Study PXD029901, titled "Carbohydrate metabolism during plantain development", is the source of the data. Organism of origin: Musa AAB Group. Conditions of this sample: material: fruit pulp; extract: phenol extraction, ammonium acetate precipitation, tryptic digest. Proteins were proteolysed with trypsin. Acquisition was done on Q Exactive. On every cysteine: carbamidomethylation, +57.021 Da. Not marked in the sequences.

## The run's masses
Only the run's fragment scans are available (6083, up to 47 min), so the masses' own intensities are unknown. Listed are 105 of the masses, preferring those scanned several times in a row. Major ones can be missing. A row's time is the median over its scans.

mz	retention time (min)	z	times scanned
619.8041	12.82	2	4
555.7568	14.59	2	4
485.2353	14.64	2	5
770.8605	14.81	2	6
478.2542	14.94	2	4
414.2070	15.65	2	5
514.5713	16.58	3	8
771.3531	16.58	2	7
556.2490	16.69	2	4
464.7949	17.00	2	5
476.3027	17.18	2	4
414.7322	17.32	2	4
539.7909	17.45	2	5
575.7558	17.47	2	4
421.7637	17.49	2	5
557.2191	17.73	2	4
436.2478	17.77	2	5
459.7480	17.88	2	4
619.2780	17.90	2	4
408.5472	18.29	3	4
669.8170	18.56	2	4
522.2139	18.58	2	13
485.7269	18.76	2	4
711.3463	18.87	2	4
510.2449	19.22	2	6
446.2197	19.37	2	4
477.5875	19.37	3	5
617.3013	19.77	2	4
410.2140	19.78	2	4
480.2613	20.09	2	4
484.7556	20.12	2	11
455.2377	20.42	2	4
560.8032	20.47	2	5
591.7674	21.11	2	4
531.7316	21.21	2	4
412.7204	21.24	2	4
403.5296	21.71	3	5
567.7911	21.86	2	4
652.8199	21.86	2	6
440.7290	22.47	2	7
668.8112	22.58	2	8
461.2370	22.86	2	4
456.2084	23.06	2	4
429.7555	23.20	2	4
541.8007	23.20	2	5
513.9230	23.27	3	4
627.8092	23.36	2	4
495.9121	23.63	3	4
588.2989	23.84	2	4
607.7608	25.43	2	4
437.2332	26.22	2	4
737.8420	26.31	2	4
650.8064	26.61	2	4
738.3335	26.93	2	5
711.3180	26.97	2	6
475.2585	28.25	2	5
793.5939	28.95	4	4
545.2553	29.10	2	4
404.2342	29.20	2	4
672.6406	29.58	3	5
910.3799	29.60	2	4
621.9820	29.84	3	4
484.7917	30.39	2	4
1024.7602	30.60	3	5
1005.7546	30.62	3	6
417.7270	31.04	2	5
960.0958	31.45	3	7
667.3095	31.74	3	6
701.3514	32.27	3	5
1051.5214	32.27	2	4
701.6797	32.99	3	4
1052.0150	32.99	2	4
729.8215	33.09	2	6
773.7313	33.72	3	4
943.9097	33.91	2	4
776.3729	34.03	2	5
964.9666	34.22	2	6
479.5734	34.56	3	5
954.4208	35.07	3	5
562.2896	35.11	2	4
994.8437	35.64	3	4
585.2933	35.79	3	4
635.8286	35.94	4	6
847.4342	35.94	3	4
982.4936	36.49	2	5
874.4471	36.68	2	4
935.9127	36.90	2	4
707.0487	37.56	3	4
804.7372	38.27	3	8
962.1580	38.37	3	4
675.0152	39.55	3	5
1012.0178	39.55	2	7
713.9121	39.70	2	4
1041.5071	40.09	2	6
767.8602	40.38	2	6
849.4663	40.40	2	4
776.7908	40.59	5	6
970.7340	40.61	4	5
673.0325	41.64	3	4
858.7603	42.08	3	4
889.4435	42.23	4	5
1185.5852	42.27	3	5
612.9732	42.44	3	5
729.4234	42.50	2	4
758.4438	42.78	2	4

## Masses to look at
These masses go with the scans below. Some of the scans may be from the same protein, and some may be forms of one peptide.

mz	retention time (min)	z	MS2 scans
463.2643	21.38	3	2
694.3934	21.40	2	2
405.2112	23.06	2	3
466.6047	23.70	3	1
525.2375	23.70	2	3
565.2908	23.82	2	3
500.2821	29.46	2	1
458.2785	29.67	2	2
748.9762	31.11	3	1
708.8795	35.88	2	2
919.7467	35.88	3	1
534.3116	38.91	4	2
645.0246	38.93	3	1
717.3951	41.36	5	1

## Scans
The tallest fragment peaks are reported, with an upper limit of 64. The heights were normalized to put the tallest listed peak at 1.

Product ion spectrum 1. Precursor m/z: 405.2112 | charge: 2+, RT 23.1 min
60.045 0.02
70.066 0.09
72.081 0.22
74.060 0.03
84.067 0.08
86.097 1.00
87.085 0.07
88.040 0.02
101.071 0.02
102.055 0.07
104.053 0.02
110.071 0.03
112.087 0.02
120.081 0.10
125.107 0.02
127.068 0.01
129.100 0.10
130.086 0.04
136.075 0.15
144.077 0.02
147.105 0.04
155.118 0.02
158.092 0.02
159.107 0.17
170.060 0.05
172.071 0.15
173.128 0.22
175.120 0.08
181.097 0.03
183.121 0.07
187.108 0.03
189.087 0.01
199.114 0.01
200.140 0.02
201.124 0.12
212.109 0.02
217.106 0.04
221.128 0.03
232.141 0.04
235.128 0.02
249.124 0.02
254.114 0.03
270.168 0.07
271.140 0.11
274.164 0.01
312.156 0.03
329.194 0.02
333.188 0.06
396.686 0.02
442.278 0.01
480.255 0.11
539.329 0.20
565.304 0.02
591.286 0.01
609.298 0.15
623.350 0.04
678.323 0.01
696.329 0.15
Top candidate: LSEFTGR, secure, 99%
Protein: phosphoglucomutase (alpha-D-glucose-1,6-bisphosphate-dependent) (GSMUA_348140.1, A0A8D7EWE5, Musa acuminata)
Fragment ions: y1 at 175.120 | y2 at 232.141 | y3 at 333.188 | y4 at 480.255 | y5 at 609.298 | y6 at 696.329 | b2 at 201.124 | y1-NH3 at 158.092 | y5-H2O at 591.286 | y6-H2O at 678.323 | b3-H2O at 312.156 | a2 at 173.128 | int. FT-CO at 221.128 | int. FT at 249.124 | Imm-S at 60.045 | Imm-T at 74.060 | Imm-L/I at 86.097 | Imm-E at 102.055 | Imm-R-NH3 at 112.087 | Imm-F at 120.081

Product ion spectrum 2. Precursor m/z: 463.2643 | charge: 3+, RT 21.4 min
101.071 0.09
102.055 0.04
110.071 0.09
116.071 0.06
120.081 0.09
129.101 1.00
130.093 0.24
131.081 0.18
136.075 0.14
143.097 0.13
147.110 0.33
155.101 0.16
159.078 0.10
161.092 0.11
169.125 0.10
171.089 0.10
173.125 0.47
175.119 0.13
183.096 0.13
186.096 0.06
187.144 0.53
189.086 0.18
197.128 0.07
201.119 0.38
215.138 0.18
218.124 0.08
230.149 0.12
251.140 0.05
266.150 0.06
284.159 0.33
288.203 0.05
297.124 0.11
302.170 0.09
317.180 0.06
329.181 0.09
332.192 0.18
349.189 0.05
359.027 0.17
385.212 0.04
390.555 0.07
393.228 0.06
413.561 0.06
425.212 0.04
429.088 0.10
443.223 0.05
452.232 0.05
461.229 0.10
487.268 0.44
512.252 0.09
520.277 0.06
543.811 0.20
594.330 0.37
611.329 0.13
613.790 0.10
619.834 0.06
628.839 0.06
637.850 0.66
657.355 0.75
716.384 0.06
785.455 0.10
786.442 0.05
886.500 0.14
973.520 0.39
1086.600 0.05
Top candidate: ISTISTKPVEGQK, secure, 99%
Protein: phosphoglucomutase (alpha-D-glucose-1,6-bisphosphate-dependent) (GSMUA_348140.1, A0A8D7EWE5, Musa acuminata)
Fragment ions: y1 at 147.110 | y3 at 332.192 | y4 at 461.229 | y6 at 657.355 | y6(2+) at 329.181 | y7 at 785.455 | y7(2+) at 393.228 | y8 at 886.500 | y9 at 973.520 | y9(2+) at 487.268 | y10 at 1086.600 | y10(2+) at 543.811 | y11(2+) at 594.330 | y12(2+) at 637.850 | b2 at 201.119 | b3 at 302.170 | y1-H2O at 129.101 | y4-H2O at 443.223 | y12-H2O(2+) at 628.839 | b3-H2O at 284.159 | a2 at 173.125 | int. ST-CO at 161.092 | int. TI-CO at 187.144 | int. ST at 189.086 | int. PV at 197.128 | int. TI at 215.138 | int. TK at 230.149 | int. STK at 317.180 | Imm-Q at 101.071 | Imm-E at 102.055

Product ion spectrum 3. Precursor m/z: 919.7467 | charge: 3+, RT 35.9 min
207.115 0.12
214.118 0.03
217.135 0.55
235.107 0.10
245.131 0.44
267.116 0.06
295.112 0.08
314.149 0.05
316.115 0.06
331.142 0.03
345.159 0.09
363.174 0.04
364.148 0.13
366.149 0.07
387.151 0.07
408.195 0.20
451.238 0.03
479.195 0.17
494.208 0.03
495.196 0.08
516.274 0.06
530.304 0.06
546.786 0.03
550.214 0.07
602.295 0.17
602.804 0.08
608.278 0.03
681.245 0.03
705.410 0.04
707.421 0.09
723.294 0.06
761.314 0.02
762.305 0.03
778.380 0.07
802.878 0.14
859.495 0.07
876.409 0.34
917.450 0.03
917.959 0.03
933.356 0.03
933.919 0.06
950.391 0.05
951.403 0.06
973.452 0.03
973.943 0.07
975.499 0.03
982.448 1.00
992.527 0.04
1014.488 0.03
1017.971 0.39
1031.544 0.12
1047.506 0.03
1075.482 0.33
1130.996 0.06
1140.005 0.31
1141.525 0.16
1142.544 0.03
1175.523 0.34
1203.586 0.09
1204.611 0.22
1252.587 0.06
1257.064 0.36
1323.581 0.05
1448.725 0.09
Top candidate: IMYAEDAPDFGAASDGDGDRNMILGR, probable, 90%
Protein: a variant or close relative of phosphoglucomutase (alpha-D-glucose-1,6-bisphosphate-dependent) (GSMUA_348140.1, A0A8D7EWE5, Musa acuminata)
Fragment ions: y7 at 859.495 | y9 at 1031.544 | y9(2+) at 516.274 | y11 at 1203.586 | y11(2+) at 602.295 | y16(2+) at 802.878 | y17(2+) at 876.409 | y18(2+) at 933.919 | y19(2+) at 982.448 | y20(2+) at 1017.971 | y21(2+) at 1075.482 | y22(2+) at 1140.005 | y23(2+) at 1175.523 | y24(2+) at 1257.064 | b2 at 245.131 | b3 at 408.195 | b5 at 608.278 | b6 at 723.294 | y19-H2O(2+) at 973.452 | y19-NH3(2+) at 973.943 | y22-H2O(2+) at 1130.996 | a2 at 217.135 | int. YA-CO at 207.115 | int. YA at 235.107 | int. MY-CO at 267.116 | int. MY at 295.112 | int. AED at 316.115 | int. YAE at 364.148 | int. MYA at 366.149 | int. AEDA at 387.151

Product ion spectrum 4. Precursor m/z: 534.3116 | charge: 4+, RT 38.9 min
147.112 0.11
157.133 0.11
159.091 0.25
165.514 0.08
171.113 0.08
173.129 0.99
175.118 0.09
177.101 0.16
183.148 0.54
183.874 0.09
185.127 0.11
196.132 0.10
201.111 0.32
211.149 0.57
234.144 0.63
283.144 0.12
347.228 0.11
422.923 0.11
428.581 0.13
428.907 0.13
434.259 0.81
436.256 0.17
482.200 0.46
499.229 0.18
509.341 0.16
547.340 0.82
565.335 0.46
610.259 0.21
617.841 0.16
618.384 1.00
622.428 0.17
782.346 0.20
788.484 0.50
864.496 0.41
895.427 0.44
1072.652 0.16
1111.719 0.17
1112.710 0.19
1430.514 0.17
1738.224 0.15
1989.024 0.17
Top candidate: HGTDAQTALKPLIGLALSISK, secure, 99%
Protein: phosphoglucomutase (alpha-D-glucose-1,6-bisphosphate-dependent) (GSMUA_348140.1, A0A8D7EWE5, Musa acuminata)
Fragment ions: y1 at 147.112 | y2 at 234.144 | y3 at 347.228 | y4 at 434.259 | y5 at 547.340 | y6 at 618.384 | y8 at 788.484 | y11 at 1111.719 | b5 at 482.200 | b6 at 610.259 | b8 at 782.346 | b9 at 895.427 | int. AL-CO at 157.133 | int. IG at 171.113 | int. AL at 185.127

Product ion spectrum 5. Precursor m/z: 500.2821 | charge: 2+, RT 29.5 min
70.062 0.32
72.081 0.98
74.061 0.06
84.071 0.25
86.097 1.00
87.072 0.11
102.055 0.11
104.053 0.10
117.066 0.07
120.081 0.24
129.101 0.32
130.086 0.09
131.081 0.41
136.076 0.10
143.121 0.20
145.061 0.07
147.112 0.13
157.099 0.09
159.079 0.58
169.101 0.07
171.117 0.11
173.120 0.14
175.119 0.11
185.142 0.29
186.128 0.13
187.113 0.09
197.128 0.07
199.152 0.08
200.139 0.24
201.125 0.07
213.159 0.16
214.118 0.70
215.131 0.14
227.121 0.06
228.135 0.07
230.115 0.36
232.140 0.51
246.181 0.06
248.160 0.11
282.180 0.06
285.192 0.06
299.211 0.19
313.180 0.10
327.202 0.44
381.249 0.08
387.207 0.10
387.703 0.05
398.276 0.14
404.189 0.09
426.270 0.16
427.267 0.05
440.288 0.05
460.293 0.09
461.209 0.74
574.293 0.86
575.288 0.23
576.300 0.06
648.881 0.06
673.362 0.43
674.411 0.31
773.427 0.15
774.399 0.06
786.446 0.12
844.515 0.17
Top candidate: GGVLVLGGDGR, secure, 99%
Protein: phosphoglucomutase (alpha-D-glucose-1,6-bisphosphate-dependent) (GSMUA_348140.1, A0A8D7EWE5, Musa acuminata)
Fragment ions: y1 at 175.119 | y2 at 232.140 | y4 at 404.189 | y5 at 461.209 | y6 at 574.293 | y7 at 673.362 | y8 at 786.446 | b3 at 214.118 | b4 at 327.202 | b5 at 426.270 | a5 at 398.276 | int. VL at 213.159 | int. LGG at 228.135 | Imm-V at 72.081 | Imm-L/I at 86.097

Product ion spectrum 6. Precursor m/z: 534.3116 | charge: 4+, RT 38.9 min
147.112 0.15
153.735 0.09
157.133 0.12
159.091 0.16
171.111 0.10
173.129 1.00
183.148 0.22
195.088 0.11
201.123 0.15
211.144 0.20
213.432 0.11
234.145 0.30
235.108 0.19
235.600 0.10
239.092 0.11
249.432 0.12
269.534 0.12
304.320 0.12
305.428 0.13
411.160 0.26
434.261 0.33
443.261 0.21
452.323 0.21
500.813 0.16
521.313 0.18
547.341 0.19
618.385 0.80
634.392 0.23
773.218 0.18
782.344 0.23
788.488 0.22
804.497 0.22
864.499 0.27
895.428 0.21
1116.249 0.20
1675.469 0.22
Same precursor as scan 4 and at about the same time. Recurring here: scan 4's b8, b9, y1, y2, y4, y5, y6 and y8.
Top candidate: HGTDAQTALKPLIGLALSISK, secure, 99%
Protein: phosphoglucomutase (alpha-D-glucose-1,6-bisphosphate-dependent) (GSMUA_348140.1, A0A8D7EWE5, Musa acuminata)
Fragment ions: y1 at 147.112 | y2 at 234.145 | y4 at 434.261 | y5 at 547.341 | y6 at 618.385 | y8 at 788.488 | b2 at 195.088 | b4 at 411.160 | b8 at 782.344 | b9 at 895.428 | int. LKPL at 452.323

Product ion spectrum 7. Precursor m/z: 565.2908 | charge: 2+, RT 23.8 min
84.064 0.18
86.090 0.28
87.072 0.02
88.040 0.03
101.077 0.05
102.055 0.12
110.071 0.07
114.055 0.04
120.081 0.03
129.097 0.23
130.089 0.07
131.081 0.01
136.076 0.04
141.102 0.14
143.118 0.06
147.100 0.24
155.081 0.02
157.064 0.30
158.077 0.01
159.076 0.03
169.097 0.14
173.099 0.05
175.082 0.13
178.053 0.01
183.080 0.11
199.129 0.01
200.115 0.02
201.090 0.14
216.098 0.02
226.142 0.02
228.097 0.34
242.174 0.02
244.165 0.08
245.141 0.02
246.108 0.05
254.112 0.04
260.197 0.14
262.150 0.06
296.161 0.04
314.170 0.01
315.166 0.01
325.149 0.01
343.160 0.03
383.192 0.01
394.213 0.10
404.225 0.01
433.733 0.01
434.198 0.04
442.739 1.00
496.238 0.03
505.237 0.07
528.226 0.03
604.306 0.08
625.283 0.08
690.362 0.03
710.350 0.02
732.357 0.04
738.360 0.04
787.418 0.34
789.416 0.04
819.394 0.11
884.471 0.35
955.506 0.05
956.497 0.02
Top candidate: SSAPPTAEELK, secure, 99%
Protein: phosphoglucomutase (alpha-D-glucose-1,6-bisphosphate-dependent) (GSMUA_348140.1, A0A8D7EWE5, Musa acuminata)
Fragment ions: y2 at 260.197 | y6 at 690.362 | y7 at 787.418 | y7(2+) at 394.213 | y8 at 884.471 | y8(2+) at 442.739 | y9 at 955.506 | b3 at 246.108 | b4 at 343.160 | y8-H2O(2+) at 433.733 | b3-H2O at 228.097 | b4-H2O at 325.149 | a4 at 315.166 | int. SA-CO at 131.081 | int. AP-CO at 141.102 | int. SA at 159.076 | int. AP at 169.097 | int. PPT at 296.161 | int. PPTAE at 496.238 | int. PTAEE at 528.226 | int. PPTAEE at 625.283 | Imm-E at 102.055

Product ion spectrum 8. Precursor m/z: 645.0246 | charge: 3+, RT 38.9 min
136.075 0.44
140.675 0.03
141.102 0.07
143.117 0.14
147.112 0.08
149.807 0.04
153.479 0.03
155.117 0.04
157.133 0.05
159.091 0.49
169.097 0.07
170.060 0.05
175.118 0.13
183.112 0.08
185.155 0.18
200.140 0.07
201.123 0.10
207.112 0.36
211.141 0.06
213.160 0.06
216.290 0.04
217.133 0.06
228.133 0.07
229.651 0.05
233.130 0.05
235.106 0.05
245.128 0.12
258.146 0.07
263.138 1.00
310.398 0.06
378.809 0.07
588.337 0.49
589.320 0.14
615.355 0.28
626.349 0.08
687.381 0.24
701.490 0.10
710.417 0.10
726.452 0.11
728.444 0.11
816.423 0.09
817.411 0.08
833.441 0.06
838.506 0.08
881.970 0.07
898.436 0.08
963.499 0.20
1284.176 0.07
Top candidate: VASKLNLPFFEVPTGWK, probable, 90%
Protein: phosphoglucomutase (alpha-D-glucose-1,6-bisphosphate-dependent) (GSMUA_348140.1, A0A8D7EWE5, Musa acuminata)
Fragment ions: y1 at 147.112 | y6 at 687.381 | y7 at 816.423 | y8 at 963.499 | y15(2+) at 881.970 | b3 at 258.146 | b7 at 726.452 | a2 at 143.117 | Imm-W at 159.091

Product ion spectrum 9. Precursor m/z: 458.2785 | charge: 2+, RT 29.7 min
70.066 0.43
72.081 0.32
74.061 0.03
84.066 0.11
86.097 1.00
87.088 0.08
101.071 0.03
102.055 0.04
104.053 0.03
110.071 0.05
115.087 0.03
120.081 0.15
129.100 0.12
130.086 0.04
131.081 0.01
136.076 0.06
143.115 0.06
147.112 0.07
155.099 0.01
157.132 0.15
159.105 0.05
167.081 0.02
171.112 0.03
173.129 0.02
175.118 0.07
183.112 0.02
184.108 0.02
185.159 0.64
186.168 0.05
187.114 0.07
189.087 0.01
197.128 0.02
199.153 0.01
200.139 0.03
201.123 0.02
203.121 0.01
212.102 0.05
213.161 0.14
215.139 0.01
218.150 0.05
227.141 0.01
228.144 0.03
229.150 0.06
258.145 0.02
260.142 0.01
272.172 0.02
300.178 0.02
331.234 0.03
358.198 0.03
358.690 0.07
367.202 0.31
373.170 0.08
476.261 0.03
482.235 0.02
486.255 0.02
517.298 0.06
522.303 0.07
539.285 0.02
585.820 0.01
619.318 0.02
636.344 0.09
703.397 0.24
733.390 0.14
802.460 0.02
Top candidate: LVSVADIAK, secure, 99%
Protein: phosphoglucomutase (alpha-D-glucose-1,6-bisphosphate-dependent) (GSMUA_348140.1, A0A8D7EWE5, Musa acuminata)
Fragment ions: y1 at 147.112 | y2 at 218.150 | y3 at 331.234 | y5 at 517.298 | y7 at 703.397 | y8 at 802.460 | b2 at 213.161 | y1-NH3 at 130.086 | y2-H2O at 200.139 | y2-NH3 at 201.123 | y6-NH3(2+) at 300.178 | int. SVA at 258.145 | int. SVAD at 373.170 | Imm-V at 72.081 | Imm-L/I at 86.097

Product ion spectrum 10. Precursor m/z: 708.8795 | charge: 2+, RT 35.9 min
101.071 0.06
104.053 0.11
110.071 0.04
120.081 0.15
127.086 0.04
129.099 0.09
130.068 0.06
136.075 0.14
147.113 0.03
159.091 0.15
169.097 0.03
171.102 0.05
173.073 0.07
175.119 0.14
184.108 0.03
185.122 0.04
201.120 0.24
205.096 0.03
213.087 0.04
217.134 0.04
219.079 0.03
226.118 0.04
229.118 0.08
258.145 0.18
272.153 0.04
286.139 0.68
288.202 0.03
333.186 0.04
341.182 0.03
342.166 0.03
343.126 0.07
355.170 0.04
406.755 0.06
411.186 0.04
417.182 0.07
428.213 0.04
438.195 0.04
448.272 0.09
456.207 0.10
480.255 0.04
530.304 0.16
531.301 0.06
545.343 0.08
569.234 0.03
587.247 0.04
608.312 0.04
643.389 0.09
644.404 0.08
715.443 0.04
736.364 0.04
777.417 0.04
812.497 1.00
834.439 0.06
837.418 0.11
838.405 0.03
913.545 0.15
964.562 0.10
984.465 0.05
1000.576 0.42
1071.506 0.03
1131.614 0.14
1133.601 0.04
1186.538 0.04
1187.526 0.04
Top candidate: DGLMSTPAVSAVIR, secure, 99%
Protein: phosphoglucomutase (alpha-D-glucose-1,6-bisphosphate-dependent) (GSMUA_348140.1, A0A8D7EWE5, Musa acuminata)
Fragment ions: y1 at 175.119 | y2 at 288.202 | y5 at 545.343 | y6 at 644.404 | y7 at 715.443 | y8 at 812.497 | y8(2+) at 406.755 | y9 at 913.545 | y10 at 1000.576 | y11 at 1131.614 | b3 at 286.139 | b4 at 417.182 | y9-H2O(2+) at 448.272 | b6-H2O at 587.247 | a3 at 258.145 | int. PA at 169.097 | int. MS at 219.079 | Imm-M at 104.053

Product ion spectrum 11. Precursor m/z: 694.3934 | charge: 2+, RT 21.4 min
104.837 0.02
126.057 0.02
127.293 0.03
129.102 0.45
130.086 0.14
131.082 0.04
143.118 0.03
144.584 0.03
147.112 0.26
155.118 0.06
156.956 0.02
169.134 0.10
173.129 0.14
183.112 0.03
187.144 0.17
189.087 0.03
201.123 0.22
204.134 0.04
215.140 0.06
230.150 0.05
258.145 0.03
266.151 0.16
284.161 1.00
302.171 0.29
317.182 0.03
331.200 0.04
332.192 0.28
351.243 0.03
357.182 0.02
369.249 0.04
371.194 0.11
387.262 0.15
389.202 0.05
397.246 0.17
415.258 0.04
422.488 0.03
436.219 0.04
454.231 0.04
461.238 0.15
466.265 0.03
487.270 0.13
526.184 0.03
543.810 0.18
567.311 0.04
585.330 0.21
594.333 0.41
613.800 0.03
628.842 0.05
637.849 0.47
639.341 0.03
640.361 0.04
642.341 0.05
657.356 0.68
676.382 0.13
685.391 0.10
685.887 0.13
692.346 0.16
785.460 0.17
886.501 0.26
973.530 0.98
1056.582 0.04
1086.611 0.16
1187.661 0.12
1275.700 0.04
The same neutral mass as scan 2, in a different charge state and at about the same time. The peaks in common include scan 2's y7, y8, y9, y9(2+), y10, y10(2+), y11(2+) and y12(2+).
Top candidate: ISTISTKPVEGQK, secure, 99%
Protein: phosphoglucomutase (alpha-D-glucose-1,6-bisphosphate-dependent) (GSMUA_348140.1, A0A8D7EWE5, Musa acuminata)
Fragment ions: y1 at 147.112 | y3 at 332.192 | y4 at 461.238 | y6 at 657.356 | y7 at 785.460 | y8 at 886.501 | y9 at 973.530 | y9(2+) at 487.270 | y10 at 1086.611 | y10(2+) at 543.810 | y11 at 1187.661 | y11(2+) at 594.333 | y12(2+) at 637.849 | b2 at 201.123 | b3 at 302.171 | b4 at 415.258 | b10 at 1056.582 | y1-H2O at 129.102 | y1-NH3 at 130.086 | y2-NH3 at 258.145 | y6-H2O at 639.341 | y12-H2O(2+) at 628.842 | b2-H2O at 183.112 | b3-H2O at 284.161 | b4-H2O at 397.246 | b6-H2O at 585.330 | a2 at 173.129 | a4 at 387.262 | prec-H2O(2+) at 685.391 | prec-NH3(2+) at 685.887 | int. TI-CO at 187.144 | int. ST at 189.087 | int. TI at 215.140 | int. TK at 230.150 | int. STK at 317.182 | int. STIS at 389.202

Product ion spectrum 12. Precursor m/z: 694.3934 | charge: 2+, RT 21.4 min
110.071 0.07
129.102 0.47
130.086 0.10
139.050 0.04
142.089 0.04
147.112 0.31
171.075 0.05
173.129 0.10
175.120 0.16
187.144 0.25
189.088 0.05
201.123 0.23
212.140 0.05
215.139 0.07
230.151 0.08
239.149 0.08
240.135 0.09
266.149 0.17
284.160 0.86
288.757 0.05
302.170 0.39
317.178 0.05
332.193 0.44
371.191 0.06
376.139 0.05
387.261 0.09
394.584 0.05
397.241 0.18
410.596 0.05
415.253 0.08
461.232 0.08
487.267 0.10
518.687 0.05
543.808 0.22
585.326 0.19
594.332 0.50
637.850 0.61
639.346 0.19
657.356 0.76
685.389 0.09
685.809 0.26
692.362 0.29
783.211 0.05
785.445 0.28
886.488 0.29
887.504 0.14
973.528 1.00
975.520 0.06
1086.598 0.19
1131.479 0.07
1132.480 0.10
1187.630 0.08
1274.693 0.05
The same precursor as scan 11 and at about the same time. Shared peaks include scan 11's y7, y8, y9, y9(2+), y10, y10(2+), y11(2+) and y12(2+).
Top candidate: ISTISTKPVEGQK, secure, 99%
Protein: phosphoglucomutase (alpha-D-glucose-1,6-bisphosphate-dependent) (GSMUA_348140.1, A0A8D7EWE5, Musa acuminata)
Fragment ions: y1 at 147.112 | y3 at 332.193 | y4 at 461.232 | y6 at 657.356 | y7 at 785.445 | y8 at 886.488 | y9 at 973.528 | y9(2+) at 487.267 | y10 at 1086.598 | y10(2+) at 543.808 | y11(2+) at 594.332 | y12 at 1274.693 | y12(2+) at 637.850 | b2 at 201.123 | b3 at 302.170 | b4 at 415.253 | y1-H2O at 129.102 | y1-NH3 at 130.086 | y6-H2O at 639.346 | b3-H2O at 284.160 | b4-H2O at 397.241 | b6-H2O at 585.326 | a2 at 173.129 | a4 at 387.261 | prec-H2O(2+) at 685.389 | int. ST-H2O at 171.075 | int. TI-CO at 187.144 | int. ST at 189.088 | int. TK-H2O at 212.140 | int. TI at 215.139 | int. TK at 230.151 | int. STK at 317.178

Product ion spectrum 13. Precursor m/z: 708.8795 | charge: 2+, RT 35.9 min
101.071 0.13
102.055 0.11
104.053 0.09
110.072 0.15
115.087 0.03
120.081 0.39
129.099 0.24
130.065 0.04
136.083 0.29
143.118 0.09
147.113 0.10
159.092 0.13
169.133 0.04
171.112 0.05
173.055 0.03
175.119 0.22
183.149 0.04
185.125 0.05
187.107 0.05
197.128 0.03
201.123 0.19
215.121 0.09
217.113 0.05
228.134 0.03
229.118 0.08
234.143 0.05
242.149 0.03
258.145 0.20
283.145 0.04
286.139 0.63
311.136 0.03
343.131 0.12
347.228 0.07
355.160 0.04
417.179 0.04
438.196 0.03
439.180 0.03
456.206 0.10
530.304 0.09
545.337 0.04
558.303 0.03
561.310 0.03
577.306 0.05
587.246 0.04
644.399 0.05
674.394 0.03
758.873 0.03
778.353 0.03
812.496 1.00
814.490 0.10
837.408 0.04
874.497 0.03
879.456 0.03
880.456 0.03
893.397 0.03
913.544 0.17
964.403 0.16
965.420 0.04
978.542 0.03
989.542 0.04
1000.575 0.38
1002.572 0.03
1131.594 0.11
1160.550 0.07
The same precursor as scan 10 and at about the same time. Recurring here: scan 10's b3, b4, y1, y5, y8, y9 and y10.
Top candidate: DGLMSTPAVSAVIR, secure, 99%
Protein: phosphoglucomutase (alpha-D-glucose-1,6-bisphosphate-dependent) (GSMUA_348140.1, A0A8D7EWE5, Musa acuminata)
Fragment ions: y1 at 175.119 | y5 at 545.337 | y8 at 812.496 | y9 at 913.544 | y10 at 1000.575 | b2 at 173.055 | b3 at 286.139 | b4 at 417.179 | b6-H2O at 587.246 | a3 at 258.145 | int. GL-CO at 143.118 | int. GL at 171.112 | int. VS at 187.107 | Imm-M at 104.053

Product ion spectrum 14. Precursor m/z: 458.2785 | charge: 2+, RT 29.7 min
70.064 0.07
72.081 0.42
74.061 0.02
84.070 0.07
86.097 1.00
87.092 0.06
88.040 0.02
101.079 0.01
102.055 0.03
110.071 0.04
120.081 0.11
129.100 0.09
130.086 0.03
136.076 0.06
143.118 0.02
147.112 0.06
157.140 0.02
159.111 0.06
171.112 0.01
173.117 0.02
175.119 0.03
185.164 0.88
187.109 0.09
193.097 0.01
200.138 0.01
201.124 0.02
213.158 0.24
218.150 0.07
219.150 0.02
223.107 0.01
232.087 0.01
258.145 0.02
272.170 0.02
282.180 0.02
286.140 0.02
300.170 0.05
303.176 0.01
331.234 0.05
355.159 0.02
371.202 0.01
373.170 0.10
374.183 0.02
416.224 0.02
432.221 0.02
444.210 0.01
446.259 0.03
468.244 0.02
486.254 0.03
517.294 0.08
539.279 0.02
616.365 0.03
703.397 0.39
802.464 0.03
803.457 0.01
Same precursor as scan 9 and at about the same time. Shared peaks include that scan's b2, y1, y2, y3, y5, y7 and y8.
Top candidate: LVSVADIAK, secure, 99%
Protein: phosphoglucomutase (alpha-D-glucose-1,6-bisphosphate-dependent) (GSMUA_348140.1, A0A8D7EWE5, Musa acuminata)
Fragment ions: y1 at 147.112 | y2 at 218.150 | y3 at 331.234 | y4 at 446.259 | y5 at 517.294 | y6 at 616.365 | y7 at 703.397 | y8 at 802.464 | b2 at 213.158 | y1-H2O at 129.100 | y1-NH3 at 130.086 | y2-H2O at 200.138 | y2-NH3 at 201.124 | y6-NH3(2+) at 300.170 | b3-H2O at 282.180 | a2 at 185.164 | int. VA-CO at 143.118 | int. VA at 171.112 | int. SVA at 258.145 | int. VAD at 286.140 | int. SVAD at 373.170 | Imm-V at 72.081 | Imm-L/I at 86.097 | Imm-D at 88.040

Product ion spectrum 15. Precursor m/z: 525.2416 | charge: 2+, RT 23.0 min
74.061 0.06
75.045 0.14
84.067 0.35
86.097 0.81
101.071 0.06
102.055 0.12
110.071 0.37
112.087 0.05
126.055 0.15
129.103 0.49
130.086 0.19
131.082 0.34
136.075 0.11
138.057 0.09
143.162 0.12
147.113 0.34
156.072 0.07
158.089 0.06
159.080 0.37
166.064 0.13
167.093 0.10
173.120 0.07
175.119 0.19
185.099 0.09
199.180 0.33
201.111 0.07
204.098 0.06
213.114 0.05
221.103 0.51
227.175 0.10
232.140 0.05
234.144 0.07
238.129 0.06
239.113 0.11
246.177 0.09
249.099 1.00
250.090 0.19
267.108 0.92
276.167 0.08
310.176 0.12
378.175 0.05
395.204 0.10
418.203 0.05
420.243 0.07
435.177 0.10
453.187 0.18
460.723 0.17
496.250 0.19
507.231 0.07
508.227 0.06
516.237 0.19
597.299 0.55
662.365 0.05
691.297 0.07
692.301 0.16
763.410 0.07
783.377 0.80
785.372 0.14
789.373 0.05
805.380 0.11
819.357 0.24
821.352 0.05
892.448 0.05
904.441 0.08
Top candidate: EHWTTYGR, secure, 99%
Protein: phosphoglucomutase (alpha-D-glucose-1,6-bisphosphate-dependent) (GSMUA_348140.1, A0A8D7EWE5, Musa acuminata)
Fragment ions: y1 at 175.119 | y2 at 232.140 | y3 at 395.204 | y4 at 496.250 | y5 at 597.299 | y6 at 783.377 | y7(2+) at 460.723 | b2 at 267.108 | b3 at 453.187 | y3-NH3 at 378.175 | b2-H2O at 249.099 | b3-H2O at 435.177 | a1 at 102.055 | a2 at 239.113 | prec-H2O(2+) at 516.237 | Imm-T at 74.061 | Imm-H at 110.071 | Imm-R-NH3 at 112.087 | Imm-Y at 136.075

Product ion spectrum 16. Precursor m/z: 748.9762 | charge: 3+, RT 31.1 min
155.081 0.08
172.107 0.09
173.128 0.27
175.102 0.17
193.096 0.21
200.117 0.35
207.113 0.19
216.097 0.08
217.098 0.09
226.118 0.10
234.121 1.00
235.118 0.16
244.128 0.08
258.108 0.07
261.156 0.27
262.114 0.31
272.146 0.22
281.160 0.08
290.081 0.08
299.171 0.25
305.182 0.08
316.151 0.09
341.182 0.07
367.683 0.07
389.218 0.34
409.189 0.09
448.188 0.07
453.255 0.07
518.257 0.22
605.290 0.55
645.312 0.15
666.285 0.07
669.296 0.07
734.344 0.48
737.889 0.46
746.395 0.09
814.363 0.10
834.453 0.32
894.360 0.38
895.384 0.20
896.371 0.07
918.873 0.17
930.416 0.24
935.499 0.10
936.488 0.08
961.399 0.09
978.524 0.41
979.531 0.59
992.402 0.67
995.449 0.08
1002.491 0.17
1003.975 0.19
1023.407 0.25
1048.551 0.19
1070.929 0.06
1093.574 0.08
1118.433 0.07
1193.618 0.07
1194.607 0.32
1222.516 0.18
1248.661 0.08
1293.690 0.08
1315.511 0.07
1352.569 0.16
Top candidate: NFFSRYDYEECESEGANK, secure, 99%
Protein: phosphoglucomutase (alpha-D-glucose-1,6-bisphosphate-dependent) (GSMUA_348140.1, A0A8D7EWE5, Musa acuminata)
Fragment ions: y2 at 261.156 | y4 at 389.218 | y5 at 518.257 | y6 at 605.290 | y8 at 894.360 | y9 at 1023.407 | y11 at 1315.511 | y15(2+) at 918.873 | y16(2+) at 992.402 | b3 at 409.189 | b7 at 930.416 | b9 at 1222.516 | y2-NH3 at 244.128 | a2 at 234.121 | int. EGA at 258.108 | int. EC at 290.081

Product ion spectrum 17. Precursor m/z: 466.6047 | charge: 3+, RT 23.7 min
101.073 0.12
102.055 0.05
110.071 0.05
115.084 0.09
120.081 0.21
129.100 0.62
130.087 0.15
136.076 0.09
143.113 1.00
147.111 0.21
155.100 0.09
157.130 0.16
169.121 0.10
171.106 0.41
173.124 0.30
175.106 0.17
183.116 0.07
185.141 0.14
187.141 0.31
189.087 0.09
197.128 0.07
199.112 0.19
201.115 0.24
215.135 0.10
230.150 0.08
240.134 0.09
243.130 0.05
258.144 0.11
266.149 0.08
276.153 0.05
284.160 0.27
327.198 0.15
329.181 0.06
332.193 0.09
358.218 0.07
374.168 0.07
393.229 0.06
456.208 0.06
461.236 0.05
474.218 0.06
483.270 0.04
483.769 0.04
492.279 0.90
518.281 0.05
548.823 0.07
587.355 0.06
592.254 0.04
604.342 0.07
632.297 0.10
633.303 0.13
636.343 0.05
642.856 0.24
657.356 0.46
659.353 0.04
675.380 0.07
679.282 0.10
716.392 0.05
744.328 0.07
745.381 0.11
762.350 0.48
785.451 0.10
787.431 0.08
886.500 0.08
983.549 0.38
Top candidate: ISTIPTKPVEGQK, secure, 99%
Protein: a variant or close relative of phosphoglucomutase (alpha-D-glucose-1,6-bisphosphate-dependent) (GSMUA_348140.1, A0A8D7EWE5, Musa acuminata)
Fragment ions: y1 at 147.111 | y3 at 332.193 | y4 at 461.236 | y6 at 657.356 | y6(2+) at 329.181 | y7 at 785.451 | y7(2+) at 393.229 | y8 at 886.500 | y9 at 983.549 | y9(2+) at 492.279 | y10(2+) at 548.823 | y12(2+) at 642.856 | y1-NH3 at 130.087 | y2-NH3 at 258.144 | y9-H2O(2+) at 483.270 | y9-NH3(2+) at 483.769 | b2-H2O at 183.116 | b3-H2O at 284.160 | Imm-E at 102.055

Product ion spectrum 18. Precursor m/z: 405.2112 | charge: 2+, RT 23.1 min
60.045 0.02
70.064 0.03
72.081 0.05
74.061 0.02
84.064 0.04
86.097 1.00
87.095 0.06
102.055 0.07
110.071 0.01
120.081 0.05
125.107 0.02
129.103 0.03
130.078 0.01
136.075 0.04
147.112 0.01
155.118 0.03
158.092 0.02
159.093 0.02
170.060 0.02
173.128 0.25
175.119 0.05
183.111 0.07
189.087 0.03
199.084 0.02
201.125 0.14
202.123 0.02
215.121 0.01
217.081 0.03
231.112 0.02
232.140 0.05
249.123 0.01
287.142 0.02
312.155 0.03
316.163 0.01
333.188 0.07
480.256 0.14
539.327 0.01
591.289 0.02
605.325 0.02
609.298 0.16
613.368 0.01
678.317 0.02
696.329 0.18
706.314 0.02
Same precursor as scan 1 and at about the same time. Recurring here: scan 1's b2, y1, y2, y3, y4, y5 and y6.
Top candidate: LSEFTGR, secure, 99%
Protein: phosphoglucomutase (alpha-D-glucose-1,6-bisphosphate-dependent) (GSMUA_348140.1, A0A8D7EWE5, Musa acuminata)
Fragment ions: y1 at 175.119 | y2 at 232.140 | y3 at 333.188 | y4 at 480.256 | y5 at 609.298 | y6 at 696.329 | b2 at 201.125 | y1-NH3 at 158.092 | y3-NH3 at 316.163 | y5-H2O at 591.289 | y6-H2O at 678.317 | b2-H2O at 183.111 | b3-H2O at 312.155 | a2 at 173.128 | int. SE-CO at 189.087 | int. SE at 217.081 | int. FT-H2O at 231.112 | int. FT at 249.123 | Imm-S at 60.045 | Imm-T at 74.061 | Imm-L/I at 86.097 | Imm-E at 102.055 | Imm-F at 120.081

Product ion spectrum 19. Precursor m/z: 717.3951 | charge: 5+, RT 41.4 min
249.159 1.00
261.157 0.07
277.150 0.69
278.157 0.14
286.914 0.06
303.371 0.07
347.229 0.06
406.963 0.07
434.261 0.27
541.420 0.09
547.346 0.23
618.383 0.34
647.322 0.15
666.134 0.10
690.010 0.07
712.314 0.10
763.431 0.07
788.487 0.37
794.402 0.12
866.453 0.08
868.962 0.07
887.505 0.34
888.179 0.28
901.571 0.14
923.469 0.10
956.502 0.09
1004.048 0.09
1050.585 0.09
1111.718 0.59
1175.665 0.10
Compared with scan 4, the neutral mass is about 1448.72 Da heavier. The peaks in common include that scan's y3, y4, y5, y6, y8 and y11.
Top candidate: IYIEQFEPDVSKHGTDAQTALKPLIGLALSISK, probable, 90%
Protein: phosphoglucomutase (alpha-D-glucose-1,6-bisphosphate-dependent) (GSMUA_348140.1, A0A8D7EWE5, Musa acuminata)
Fragment ions: y3 at 347.229 | y4 at 434.261 | y5 at 547.346 | y6 at 618.383 | y8 at 788.487 | y9 at 901.571 | y11 at 1111.718 | y26(3+) at 887.505 | b6 at 794.402 | a2 at 249.159

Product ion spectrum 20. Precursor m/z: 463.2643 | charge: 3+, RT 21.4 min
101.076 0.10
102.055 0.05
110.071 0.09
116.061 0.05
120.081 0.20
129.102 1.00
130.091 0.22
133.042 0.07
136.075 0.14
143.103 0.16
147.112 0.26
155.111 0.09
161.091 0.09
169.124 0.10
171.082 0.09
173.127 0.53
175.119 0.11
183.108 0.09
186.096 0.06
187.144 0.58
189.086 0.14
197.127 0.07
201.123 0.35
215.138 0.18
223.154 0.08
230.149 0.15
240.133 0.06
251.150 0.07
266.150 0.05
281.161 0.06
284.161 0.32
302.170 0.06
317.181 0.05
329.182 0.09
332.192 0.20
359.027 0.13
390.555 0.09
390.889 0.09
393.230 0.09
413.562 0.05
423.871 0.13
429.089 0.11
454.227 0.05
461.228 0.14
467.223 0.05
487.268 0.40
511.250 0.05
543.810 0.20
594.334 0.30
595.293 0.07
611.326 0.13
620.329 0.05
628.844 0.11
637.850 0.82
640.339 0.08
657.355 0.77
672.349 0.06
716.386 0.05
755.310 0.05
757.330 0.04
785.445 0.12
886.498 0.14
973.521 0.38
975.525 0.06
The same precursor as scan 2 and at about the same time. The peaks in common include that scan's y7, y7(2+), y8, y9, y9(2+), y10(2+), y11(2+) and y12(2+).
Top candidate: ISTISTKPVEGQK, secure, 99%
Protein: phosphoglucomutase (alpha-D-glucose-1,6-bisphosphate-dependent) (GSMUA_348140.1, A0A8D7EWE5, Musa acuminata)
Fragment ions: y1 at 147.112 | y3 at 332.192 | y6 at 657.355 | y6(2+) at 329.182 | y7 at 785.445 | y7(2+) at 393.230 | y8 at 886.498 | y9 at 973.521 | y9(2+) at 487.268 | y10(2+) at 543.810 | y11(2+) at 594.334 | y12(2+) at 637.850 | b2 at 201.123 | b3 at 302.170 | y1-H2O at 129.102 | y12-H2O(2+) at 628.844 | b3-H2O at 284.161 | a2 at 173.127 | int. ST-CO at 161.091 | int. TI-CO at 187.144 | int. ST at 189.086 | int. PV at 197.127 | int. TI at 215.138 | int. TK at 230.149 | int. STK at 317.181 | int. PVEGQ at 511.250 | Imm-E at 102.055

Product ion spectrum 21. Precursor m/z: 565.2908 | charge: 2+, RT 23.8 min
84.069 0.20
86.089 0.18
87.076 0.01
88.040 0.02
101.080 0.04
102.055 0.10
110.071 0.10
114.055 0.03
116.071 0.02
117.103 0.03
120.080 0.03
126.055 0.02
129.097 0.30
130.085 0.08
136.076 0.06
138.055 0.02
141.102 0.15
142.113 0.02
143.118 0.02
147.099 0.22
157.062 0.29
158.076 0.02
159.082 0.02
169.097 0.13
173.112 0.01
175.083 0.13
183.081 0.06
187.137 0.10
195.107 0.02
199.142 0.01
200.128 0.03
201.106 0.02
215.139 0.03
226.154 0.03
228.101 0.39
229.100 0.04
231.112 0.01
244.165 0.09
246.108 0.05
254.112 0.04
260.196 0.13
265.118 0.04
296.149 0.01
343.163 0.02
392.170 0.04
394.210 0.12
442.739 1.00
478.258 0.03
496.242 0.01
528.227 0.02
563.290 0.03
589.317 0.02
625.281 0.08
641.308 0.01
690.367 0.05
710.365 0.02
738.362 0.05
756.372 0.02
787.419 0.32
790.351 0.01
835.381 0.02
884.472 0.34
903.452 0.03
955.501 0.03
The same precursor as scan 7 and at about the same time. Recurring here: scan 7's b4, y2, y6, y7, y7(2+), y8, y8(2+) and y9.
Top candidate: SSAPPTAEELK, secure, 99%
Protein: phosphoglucomutase (alpha-D-glucose-1,6-bisphosphate-dependent) (GSMUA_348140.1, A0A8D7EWE5, Musa acuminata)
Fragment ions: y2 at 260.196 | y5 at 589.317 | y6 at 690.367 | y7 at 787.419 | y7(2+) at 394.210 | y8 at 884.472 | y8(2+) at 442.739 | y9 at 955.501 | y9(2+) at 478.258 | b3 at 246.108 | b4 at 343.163 | y1-NH3 at 130.085 | b2-H2O at 157.062 | int. AP-CO at 141.102 | int. AP at 169.097 | int. PPTAE at 496.242 | int. PTAEE at 528.227 | int. PPTAEE at 625.281 | int. PTAEEL at 641.308 | Imm-E at 102.055

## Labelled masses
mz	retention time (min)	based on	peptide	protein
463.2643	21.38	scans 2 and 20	ISTISTKPVEGQK	phosphoglucomutase (alpha-D-glucose-1,6-bisphosphate-dependent) (A0A8D7EWE5)
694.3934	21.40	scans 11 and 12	ISTISTKPVEGQK	phosphoglucomutase (alpha-D-glucose-1,6-bisphosphate-dependent) (A0A8D7EWE5)
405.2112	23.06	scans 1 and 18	LSEFTGR	phosphoglucomutase (alpha-D-glucose-1,6-bisphosphate-dependent) (A0A8D7EWE5)
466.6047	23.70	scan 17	ISTIPTKPVEGQK	a variant or close relative of phosphoglucomutase (alpha-D-glucose-1,6-bisphosphate-dependent) (A0A8D7EWE5)
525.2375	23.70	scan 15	EHWTTYGR	phosphoglucomutase (alpha-D-glucose-1,6-bisphosphate-dependent) (A0A8D7EWE5)
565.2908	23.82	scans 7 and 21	SSAPPTAEELK	phosphoglucomutase (alpha-D-glucose-1,6-bisphosphate-dependent) (A0A8D7EWE5)
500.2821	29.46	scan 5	GGVLVLGGDGR	phosphoglucomutase (alpha-D-glucose-1,6-bisphosphate-dependent) (A0A8D7EWE5)
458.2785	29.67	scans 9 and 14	LVSVADIAK	phosphoglucomutase (alpha-D-glucose-1,6-bisphosphate-dependent) (A0A8D7EWE5)
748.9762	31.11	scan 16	NFFSRYDYEECESEGANK	phosphoglucomutase (alpha-D-glucose-1,6-bisphosphate-dependent) (A0A8D7EWE5)
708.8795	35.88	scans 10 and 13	DGLMSTPAVSAVIR	phosphoglucomutase (alpha-D-glucose-1,6-bisphosphate-dependent) (A0A8D7EWE5)
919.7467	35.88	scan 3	IMYAEDAPDFGAASDGDGDRNMILGR	a variant or close relative of phosphoglucomutase (alpha-D-glucose-1,6-bisphosphate-dependent) (A0A8D7EWE5)
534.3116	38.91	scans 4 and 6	HGTDAQTALKPLIGLALSISK	phosphoglucomutase (alpha-D-glucose-1,6-bisphosphate-dependent) (A0A8D7EWE5)
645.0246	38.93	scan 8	VASKLNLPFFEVPTGWK	phosphoglucomutase (alpha-D-glucose-1,6-bisphosphate-dependent) (A0A8D7EWE5)
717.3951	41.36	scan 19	IYIEQFEPDVSKHGTDAQTALKPLIGLALSISK	phosphoglucomutase (alpha-D-glucose-1,6-bisphosphate-dependent) (A0A8D7EWE5)

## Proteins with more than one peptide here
- Scans 1, 2, 3, 4, 5, 6, 7, 8, 9, 10, 11, 12, 13, 14, 15, 16, 17, 18, 19, 20 and 21: 13 peptides of phosphoglucomutase (alpha-D-glucose-1,6-bisphosphate-dependent) (GSMUA_348140.1, A0A8D7EWE5, Musa acuminata) or of its close relatives.